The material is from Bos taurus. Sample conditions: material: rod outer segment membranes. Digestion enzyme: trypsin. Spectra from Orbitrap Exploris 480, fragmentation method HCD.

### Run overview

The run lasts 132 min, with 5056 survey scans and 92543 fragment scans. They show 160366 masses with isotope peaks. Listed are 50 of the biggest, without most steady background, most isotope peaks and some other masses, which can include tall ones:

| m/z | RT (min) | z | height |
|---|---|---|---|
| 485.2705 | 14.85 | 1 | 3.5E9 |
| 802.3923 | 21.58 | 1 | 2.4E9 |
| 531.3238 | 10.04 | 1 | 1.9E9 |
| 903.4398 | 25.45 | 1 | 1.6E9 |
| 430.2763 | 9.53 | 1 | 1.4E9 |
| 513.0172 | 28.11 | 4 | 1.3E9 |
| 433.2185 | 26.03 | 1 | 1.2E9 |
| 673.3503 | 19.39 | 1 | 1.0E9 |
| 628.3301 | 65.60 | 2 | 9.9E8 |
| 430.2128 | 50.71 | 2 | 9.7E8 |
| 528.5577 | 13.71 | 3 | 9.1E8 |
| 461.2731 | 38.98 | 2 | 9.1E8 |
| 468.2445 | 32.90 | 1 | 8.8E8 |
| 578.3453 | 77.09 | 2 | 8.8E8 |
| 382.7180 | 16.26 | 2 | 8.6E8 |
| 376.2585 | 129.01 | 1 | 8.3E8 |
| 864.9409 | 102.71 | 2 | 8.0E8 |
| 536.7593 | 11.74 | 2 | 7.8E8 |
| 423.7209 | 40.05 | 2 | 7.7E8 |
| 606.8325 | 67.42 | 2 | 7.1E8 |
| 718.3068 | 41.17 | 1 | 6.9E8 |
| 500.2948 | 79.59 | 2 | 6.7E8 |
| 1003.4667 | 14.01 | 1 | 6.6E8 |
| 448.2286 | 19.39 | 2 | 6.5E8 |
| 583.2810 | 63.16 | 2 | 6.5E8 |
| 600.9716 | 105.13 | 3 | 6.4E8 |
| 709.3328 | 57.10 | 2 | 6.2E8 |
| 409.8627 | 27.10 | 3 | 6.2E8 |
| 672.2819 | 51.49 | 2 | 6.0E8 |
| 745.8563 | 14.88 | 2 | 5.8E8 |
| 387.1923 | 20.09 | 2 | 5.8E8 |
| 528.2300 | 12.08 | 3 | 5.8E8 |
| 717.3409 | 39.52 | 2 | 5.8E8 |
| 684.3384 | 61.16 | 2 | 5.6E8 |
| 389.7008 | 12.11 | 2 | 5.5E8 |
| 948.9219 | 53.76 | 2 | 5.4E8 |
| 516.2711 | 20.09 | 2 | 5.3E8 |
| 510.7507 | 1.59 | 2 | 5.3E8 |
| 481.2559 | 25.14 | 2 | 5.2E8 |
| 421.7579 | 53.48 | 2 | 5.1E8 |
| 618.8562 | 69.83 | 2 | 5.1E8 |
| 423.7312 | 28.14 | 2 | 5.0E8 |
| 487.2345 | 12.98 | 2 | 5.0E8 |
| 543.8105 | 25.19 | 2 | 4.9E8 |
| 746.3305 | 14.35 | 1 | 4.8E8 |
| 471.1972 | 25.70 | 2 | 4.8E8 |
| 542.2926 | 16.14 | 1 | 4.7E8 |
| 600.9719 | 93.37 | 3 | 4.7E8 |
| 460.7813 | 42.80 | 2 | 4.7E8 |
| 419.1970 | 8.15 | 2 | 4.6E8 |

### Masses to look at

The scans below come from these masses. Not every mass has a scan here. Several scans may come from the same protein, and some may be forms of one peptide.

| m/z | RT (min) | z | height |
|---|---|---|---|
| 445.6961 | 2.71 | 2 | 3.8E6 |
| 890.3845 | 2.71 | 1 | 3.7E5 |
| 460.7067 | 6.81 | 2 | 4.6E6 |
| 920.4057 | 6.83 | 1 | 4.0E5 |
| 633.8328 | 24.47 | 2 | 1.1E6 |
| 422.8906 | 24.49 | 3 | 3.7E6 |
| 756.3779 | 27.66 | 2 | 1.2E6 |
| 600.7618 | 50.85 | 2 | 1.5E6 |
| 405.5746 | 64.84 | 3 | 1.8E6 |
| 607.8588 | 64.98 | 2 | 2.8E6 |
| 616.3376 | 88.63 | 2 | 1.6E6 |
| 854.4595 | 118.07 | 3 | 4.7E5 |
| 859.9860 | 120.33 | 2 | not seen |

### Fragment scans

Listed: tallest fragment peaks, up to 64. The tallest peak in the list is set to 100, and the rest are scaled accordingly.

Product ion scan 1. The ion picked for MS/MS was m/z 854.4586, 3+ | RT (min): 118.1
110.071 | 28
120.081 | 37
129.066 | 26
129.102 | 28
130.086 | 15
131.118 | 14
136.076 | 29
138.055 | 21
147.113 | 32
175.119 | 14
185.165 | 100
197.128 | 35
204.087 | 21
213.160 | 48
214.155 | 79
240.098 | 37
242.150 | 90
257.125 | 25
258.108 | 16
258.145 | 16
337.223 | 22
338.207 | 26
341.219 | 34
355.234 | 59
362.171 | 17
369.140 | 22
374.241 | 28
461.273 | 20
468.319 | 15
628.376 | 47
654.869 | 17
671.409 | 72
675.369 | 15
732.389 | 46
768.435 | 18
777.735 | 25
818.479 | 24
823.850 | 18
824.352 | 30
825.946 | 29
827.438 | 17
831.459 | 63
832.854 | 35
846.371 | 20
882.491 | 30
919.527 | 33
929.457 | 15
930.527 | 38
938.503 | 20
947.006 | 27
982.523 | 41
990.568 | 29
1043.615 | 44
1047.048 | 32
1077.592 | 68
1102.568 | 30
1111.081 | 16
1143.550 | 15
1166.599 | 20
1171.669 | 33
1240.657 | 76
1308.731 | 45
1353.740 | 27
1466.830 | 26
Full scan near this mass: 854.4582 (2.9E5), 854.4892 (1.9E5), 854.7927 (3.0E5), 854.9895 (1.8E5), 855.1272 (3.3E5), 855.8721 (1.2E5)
Best candidate: VLQQEAEIDNIHQLVVGATENIK, probability 0.99
Matched peaks:
m/z 147.113: y1
m/z 374.241: y3
m/z 675.369: y6
m/z 732.389: y7
m/z 831.459: y8
m/z 930.527: y9
m/z 1043.615: y10
m/z 1171.669: y11
m/z 1308.731: y12
m/z 654.869: y12 2+
m/z 768.435: y14 2+
m/z 825.946: y15 2+
m/z 882.491: y16 2+
m/z 947.006: y17 2+
m/z 982.523: y18 2+
m/z 1047.048: y19 2+
m/z 1111.081: y20 2+
m/z 213.160: b2
m/z 341.219: b3
m/z 129.102: y1-H2O
m/z 130.086: y1-NH3
m/z 938.503: y17-NH3 2+
m/z 1102.568: y20-NH3 2+
m/z 1166.599: y21-NH3 2+
m/z 185.165: a2
m/z 129.066: internal-GA
m/z 240.098: internal-QE-H2O
m/z 257.125: internal-QQ
m/z 258.108: internal-QE
m/z 110.071: H immonium
Apparently also in the isolation window: QILLYSATFPLSVQK (2+, m/z 854.49): b2 242.150, b3 355.234, y4 461.273, b4 468.319, y6 671.409, y7 818.479, y8 919.527, y9 990.568, y10 1077.592, y11 1240.657, y12 1353.740, y13 1466.830

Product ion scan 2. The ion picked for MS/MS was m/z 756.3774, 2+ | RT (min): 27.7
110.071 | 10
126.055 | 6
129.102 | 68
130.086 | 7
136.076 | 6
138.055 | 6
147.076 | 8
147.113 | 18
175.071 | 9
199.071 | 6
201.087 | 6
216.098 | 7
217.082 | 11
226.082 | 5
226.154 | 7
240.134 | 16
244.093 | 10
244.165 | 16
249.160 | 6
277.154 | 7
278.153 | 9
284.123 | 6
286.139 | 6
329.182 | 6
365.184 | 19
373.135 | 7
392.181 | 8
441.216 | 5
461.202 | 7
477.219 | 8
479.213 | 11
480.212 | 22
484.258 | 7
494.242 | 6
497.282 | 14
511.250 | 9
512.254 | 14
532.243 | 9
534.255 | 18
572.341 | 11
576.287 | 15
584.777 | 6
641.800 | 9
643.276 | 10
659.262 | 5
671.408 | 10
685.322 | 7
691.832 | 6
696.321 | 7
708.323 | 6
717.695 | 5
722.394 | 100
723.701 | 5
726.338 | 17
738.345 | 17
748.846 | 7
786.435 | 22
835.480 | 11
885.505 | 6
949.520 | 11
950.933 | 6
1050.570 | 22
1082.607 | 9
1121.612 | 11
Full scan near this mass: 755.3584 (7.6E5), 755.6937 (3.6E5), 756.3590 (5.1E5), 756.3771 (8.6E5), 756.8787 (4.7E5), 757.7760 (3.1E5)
Best candidate: SSSEATNIPQHNVK, probability 0.99
Matched peaks:
m/z 147.113: y1
m/z 497.282: y4
m/z 722.394: y6
m/z 835.480: y7
m/z 949.520: y8
m/z 1050.570: y9
m/z 1121.612: y10
m/z 175.071: b2
m/z 129.102: y1-H2O
m/z 130.086: y1-NH3
m/z 244.093: b3-H2O
m/z 373.135: b4-H2O
m/z 659.262: b7-H2O
m/z 147.076: a2
m/z 329.182: internal-TNI
m/z 477.219: internal-PQHN
m/z 576.287: internal-PQHNV
m/z 110.071: H immonium

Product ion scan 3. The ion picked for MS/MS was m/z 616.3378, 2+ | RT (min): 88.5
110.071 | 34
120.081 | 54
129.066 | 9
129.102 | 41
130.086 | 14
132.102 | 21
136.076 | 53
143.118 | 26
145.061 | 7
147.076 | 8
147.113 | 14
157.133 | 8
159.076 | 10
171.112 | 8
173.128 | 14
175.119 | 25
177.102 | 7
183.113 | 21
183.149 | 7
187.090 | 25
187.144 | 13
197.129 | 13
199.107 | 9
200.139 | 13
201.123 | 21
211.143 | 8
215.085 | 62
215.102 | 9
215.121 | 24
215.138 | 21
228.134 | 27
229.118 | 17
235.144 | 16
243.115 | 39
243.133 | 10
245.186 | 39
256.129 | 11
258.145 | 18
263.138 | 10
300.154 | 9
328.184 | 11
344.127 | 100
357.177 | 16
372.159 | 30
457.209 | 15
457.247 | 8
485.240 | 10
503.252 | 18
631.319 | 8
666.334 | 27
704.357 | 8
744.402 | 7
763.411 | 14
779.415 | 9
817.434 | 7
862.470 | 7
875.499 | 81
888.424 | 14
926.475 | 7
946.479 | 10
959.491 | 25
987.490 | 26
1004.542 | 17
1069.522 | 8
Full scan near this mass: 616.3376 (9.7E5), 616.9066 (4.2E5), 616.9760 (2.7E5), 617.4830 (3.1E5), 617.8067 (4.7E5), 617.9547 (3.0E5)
Best candidate: GAVEPDRYVIL, probability 0.99
Matched peaks:
m/z 132.102: y1
m/z 245.186: y2
m/z 875.499: y7
m/z 1004.542: y8
m/z 129.066: b2
m/z 228.134: b3
m/z 357.177: b4
m/z 888.424: b8
m/z 987.490: b9
m/z 485.240: b9-H2O 2+
m/z 200.139: a3
m/z 959.491: a9
m/z 300.154: internal-AVE
m/z 631.319: internal-PDRYV
m/z 744.402: internal-PDRYVI
m/z 136.076: Y immonium

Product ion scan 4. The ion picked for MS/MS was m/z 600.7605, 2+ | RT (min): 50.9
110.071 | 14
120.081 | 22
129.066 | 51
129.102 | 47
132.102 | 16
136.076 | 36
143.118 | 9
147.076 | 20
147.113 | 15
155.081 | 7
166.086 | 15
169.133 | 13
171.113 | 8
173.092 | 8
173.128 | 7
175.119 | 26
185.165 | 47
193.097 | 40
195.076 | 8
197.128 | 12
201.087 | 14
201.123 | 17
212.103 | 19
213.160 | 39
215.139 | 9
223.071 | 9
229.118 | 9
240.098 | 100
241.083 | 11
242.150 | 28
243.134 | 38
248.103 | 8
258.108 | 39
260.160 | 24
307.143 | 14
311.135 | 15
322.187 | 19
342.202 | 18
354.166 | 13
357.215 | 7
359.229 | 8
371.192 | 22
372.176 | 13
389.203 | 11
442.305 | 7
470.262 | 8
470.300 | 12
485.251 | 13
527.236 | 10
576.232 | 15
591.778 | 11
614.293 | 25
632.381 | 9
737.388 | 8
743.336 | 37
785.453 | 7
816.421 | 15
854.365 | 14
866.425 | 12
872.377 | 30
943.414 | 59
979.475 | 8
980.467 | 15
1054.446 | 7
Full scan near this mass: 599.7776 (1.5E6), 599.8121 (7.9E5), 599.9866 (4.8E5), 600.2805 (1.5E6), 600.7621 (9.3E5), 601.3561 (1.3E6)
Best candidate: EQAEEERYF, probability 0.99
Matched peaks:
m/z 166.086: y1
m/z 485.251: y3
m/z 614.293: y4
m/z 743.336: y5
m/z 372.176: y5 2+
m/z 943.414: y7
m/z 258.108: b2
m/z 872.377: b7
m/z 1054.446: y8-NH3
m/z 527.236: y8-H2O 2+
m/z 240.098: b2-H2O
m/z 241.083: b2-NH3
m/z 311.135: b3-H2O
m/z 854.365: b7-H2O
m/z 120.081: F immonium
m/z 136.076: Y immonium

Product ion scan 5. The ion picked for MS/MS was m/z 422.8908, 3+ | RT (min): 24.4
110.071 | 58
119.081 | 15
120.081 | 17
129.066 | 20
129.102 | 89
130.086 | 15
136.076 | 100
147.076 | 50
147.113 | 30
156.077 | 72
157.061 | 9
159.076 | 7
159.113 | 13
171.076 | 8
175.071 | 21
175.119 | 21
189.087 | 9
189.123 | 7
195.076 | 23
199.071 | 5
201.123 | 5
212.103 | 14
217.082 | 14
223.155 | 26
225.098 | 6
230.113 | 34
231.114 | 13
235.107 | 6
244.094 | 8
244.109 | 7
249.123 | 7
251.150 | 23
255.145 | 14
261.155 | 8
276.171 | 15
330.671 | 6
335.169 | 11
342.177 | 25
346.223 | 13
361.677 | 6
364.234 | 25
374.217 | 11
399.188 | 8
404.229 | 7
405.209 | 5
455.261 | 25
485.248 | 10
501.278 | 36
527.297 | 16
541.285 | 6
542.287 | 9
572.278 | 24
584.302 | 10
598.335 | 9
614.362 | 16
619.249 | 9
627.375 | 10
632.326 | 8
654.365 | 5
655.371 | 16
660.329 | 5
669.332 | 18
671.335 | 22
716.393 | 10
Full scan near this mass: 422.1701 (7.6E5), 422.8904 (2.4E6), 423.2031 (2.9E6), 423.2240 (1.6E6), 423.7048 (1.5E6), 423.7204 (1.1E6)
Best candidate: HIIYAPSSHNK, probability 0.99
Matched peaks:
m/z 147.113: y1
m/z 261.155: y2
m/z 485.248: y4
m/z 572.278: y5
m/z 669.332: y6
m/z 335.169: y6 2+
m/z 251.150: b2
m/z 364.234: b3
m/z 527.297: b4
m/z 598.335: b5
m/z 129.102: y1-H2O
m/z 130.086: y1-NH3
m/z 346.223: b3-H2O
m/z 255.145: b4-H2O 2+
m/z 223.155: a2
m/z 110.071: H immonium
m/z 136.076: Y immonium

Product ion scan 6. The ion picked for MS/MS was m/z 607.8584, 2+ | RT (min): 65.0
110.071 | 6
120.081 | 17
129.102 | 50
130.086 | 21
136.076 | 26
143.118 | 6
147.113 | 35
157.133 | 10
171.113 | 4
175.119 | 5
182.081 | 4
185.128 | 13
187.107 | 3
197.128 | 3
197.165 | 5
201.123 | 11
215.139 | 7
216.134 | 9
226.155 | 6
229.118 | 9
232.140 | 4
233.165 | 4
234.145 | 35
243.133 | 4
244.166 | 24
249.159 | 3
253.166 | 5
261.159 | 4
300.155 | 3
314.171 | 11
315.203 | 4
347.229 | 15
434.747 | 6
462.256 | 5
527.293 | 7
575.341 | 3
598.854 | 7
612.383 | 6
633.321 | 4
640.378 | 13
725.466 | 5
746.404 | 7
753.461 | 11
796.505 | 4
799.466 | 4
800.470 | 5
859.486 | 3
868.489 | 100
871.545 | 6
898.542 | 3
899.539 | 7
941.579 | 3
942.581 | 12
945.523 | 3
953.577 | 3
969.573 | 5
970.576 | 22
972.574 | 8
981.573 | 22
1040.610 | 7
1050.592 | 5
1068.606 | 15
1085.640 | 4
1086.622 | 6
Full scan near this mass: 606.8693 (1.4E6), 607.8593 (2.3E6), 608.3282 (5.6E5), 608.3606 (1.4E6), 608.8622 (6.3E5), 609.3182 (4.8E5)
Best candidate: LREQILDLSK, probability 0.99
Matched peaks:
m/z 147.113: y1
m/z 234.145: y2
m/z 347.229: y3
m/z 462.256: y4
m/z 575.341: y5
m/z 945.523: y8
m/z 527.293: b4
m/z 640.378: b5
m/z 753.461: b6
m/z 868.489: b7
m/z 434.747: b7 2+
m/z 981.573: b8
m/z 1068.606: b9
m/z 129.102: y1-H2O
m/z 130.086: y1-NH3
m/z 216.134: y2-H2O
m/z 253.166: b2-NH3
m/z 1050.592: b9-H2O
m/z 612.383: a5
m/z 725.466: a6
m/z 953.577: a8
m/z 1040.610: a9
m/z 598.854: precursor-H2O 2+
m/z 201.123: internal-LS
m/z 229.118: internal-LD

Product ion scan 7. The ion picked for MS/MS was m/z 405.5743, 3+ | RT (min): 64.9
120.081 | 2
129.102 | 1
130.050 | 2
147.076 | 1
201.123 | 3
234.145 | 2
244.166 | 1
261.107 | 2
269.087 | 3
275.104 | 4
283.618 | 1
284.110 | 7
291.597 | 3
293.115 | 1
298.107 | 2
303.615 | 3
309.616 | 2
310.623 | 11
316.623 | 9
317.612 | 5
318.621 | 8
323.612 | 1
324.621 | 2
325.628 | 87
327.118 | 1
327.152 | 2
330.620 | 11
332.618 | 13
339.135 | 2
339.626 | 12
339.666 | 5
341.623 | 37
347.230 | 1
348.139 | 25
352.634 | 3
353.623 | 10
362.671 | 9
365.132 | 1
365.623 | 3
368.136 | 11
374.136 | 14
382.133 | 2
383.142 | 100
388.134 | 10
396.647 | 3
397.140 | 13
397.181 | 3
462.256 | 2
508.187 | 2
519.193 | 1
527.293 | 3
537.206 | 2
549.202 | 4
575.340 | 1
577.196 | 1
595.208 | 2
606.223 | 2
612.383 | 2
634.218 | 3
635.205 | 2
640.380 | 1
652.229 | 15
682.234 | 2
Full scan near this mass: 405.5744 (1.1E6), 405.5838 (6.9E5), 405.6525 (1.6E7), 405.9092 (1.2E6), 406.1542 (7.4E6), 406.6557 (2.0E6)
Same neutral mass as scan 6, at another charge and at about the same time. The peaks in common include scan 6's b4, b5, y2, y3, y4 and y5.
Best candidate: LREQILDLSK, probability 0.90
Matched peaks:
m/z 234.145: y2
m/z 347.230: y3
m/z 462.256: y4
m/z 575.340: y5
m/z 527.293: b4
m/z 640.380: b5
m/z 129.102: y1-H2O
m/z 612.383: a5

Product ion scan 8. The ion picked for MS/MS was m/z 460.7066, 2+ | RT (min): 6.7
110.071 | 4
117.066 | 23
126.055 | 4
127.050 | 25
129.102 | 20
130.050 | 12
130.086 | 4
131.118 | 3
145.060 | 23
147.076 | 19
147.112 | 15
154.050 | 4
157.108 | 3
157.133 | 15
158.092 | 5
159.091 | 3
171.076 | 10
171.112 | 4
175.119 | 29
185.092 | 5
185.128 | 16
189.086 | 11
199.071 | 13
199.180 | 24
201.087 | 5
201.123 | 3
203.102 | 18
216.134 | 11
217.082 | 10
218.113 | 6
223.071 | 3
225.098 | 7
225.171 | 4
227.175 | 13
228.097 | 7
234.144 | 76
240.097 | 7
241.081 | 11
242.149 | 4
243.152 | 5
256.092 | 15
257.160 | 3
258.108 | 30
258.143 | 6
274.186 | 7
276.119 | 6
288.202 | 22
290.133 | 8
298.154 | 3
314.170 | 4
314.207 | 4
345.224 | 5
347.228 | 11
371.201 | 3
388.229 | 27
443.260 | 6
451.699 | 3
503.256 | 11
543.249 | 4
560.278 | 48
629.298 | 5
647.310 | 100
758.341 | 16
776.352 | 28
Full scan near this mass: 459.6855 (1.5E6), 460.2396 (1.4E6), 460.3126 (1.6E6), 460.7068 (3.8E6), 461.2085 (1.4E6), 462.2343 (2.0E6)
Best candidate: GSESGDNVR, probability 0.99
Matched peaks:
m/z 175.119: y1
m/z 274.186: y2
m/z 388.229: y3
m/z 503.256: y4
m/z 560.278: y5
m/z 647.310: y6
m/z 776.352: y7
m/z 145.060: b2
m/z 157.108: y1-H2O
m/z 158.092: y1-NH3
m/z 257.160: y2-NH3
m/z 371.201: y3-NH3
m/z 543.249: y5-NH3
m/z 629.298: y6-H2O
m/z 758.341: y7-H2O
m/z 127.050: b2-H2O
m/z 256.092: b3-H2O
m/z 117.066: a2
m/z 451.699: precursor-H2O 2+
m/z 189.086: internal-SE-CO
m/z 199.071: internal-SE-H2O
m/z 217.082: internal-SE

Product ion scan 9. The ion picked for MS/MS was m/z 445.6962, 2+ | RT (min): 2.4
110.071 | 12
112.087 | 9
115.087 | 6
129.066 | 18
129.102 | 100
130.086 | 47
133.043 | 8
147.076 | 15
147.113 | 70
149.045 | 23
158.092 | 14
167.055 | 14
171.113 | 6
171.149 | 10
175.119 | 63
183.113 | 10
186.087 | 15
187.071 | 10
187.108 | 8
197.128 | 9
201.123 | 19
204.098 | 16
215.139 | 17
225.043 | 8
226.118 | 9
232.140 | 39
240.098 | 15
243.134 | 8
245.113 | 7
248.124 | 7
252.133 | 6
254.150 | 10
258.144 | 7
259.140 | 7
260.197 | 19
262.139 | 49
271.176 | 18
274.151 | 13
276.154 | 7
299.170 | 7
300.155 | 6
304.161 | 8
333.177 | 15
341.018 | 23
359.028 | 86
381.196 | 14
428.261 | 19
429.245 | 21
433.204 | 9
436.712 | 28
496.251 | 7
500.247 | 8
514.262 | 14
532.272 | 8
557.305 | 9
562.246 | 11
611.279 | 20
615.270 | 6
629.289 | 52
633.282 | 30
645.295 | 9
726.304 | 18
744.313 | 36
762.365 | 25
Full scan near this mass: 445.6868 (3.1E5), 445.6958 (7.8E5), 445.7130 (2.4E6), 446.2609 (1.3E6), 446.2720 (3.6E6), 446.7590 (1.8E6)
Against scan 4, this peptide measures about 310.13 Da lighter. Moved by the same mass: scan 4's y3 to 175.119 (y1 here), y4 to 304.161 (y2 here), y5 to 433.204 (y3 here), y7 to 633.282 (y5 here).
Best candidate: EQAEEER, probability 0.99
Matched peaks:
m/z 175.119: y1
m/z 304.161: y2
m/z 433.204: y3
m/z 562.246: y4
m/z 633.282: y5
m/z 158.092: y1-NH3
m/z 615.270: y5-H2O
m/z 744.313: y6-NH3
m/z 240.098: b2-H2O
m/z 112.087: R-NH3 immonium

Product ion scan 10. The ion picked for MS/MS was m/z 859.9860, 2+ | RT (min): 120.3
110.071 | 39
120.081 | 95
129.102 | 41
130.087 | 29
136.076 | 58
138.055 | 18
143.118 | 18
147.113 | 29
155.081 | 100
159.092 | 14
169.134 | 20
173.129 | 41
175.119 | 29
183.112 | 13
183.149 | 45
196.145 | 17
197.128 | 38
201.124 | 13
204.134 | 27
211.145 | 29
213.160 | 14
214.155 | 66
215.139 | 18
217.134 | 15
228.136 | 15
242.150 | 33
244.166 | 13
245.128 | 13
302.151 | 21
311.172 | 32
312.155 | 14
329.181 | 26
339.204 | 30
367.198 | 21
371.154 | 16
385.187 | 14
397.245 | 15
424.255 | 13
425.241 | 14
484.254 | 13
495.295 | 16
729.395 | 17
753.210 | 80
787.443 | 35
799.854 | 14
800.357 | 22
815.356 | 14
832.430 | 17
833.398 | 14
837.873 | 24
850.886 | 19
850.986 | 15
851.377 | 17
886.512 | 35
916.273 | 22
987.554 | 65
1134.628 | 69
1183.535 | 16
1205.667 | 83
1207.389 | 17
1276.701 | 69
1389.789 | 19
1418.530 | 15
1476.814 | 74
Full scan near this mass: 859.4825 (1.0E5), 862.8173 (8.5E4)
Best candidate: QISIAAFTVQAAAGTLR via the M+1 peak, probability 0.99
Matched peaks:
m/z 175.119: y1
m/z 787.443: y8
m/z 886.512: y9
m/z 987.554: y10
m/z 1134.628: y11
m/z 1205.667: y12
m/z 1276.701: y13
m/z 1389.789: y14
m/z 1476.814: y15
m/z 242.150: b2
m/z 329.181: b3
m/z 311.172: b3-H2O
m/z 312.155: b3-NH3
m/z 424.255: b4-H2O
m/z 425.241: b4-NH3
m/z 495.295: b5-H2O
m/z 214.155: a2
m/z 173.129: internal-IS-CO
m/z 183.112: internal-IS-H2O
m/z 197.128: internal-TL-H2O
m/z 201.124: internal-IS
m/z 215.139: internal-TL
m/z 228.136: internal-VQ
m/z 120.081: F immonium

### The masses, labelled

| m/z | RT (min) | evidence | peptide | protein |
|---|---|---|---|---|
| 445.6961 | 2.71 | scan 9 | EQAEEER | ATP5IF1 |
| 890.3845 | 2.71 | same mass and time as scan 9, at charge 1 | EQAEEER | ATP5IF1 |
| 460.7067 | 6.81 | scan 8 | GSESGDNVR | ATP5IF1 |
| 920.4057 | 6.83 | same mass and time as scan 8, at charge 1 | GSESGDNVR | ATP5IF1 |
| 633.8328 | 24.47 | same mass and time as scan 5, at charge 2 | HIIYAPSSHNK | FOLH1 |
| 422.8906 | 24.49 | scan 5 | HIIYAPSSHNK | FOLH1 |
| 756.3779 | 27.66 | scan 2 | SSSEATNIPQHNVK | FOLH1 |
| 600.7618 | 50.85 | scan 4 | EQAEEERYF | ATP5IF1 |
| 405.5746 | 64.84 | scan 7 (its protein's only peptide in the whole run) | LREQILDLSK | CCDC126 (rests on one peptide) |
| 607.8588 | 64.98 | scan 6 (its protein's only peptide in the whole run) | LREQILDLSK | CCDC126 (rests on one peptide) |
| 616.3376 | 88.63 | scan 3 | GAVEPDRYVIL | FOLH1 |
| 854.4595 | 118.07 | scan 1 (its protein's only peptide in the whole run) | VLQQEAEIDNIHQLVVGATENIK | STX18 (rests on one peptide) |
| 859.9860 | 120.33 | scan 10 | QISIAAFTVQAAAGTLR via the M+1 peak | FOLH1 |

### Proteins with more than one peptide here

- Scans 2, 3, 5 and 10: 4 peptides of glutamate carboxypeptidase II (FOLH1, F1MUP1). These scans cover residues 45-58, 368-378, 693-703 and 735-751 of its 754 residues.
- Scans 4, 8 and 9: 3 peptides of ATPase inhibitor, mitochondrial (ATP5IF1, P01096). These scans cover residues 26-34 and 51-59 of its 109 residues.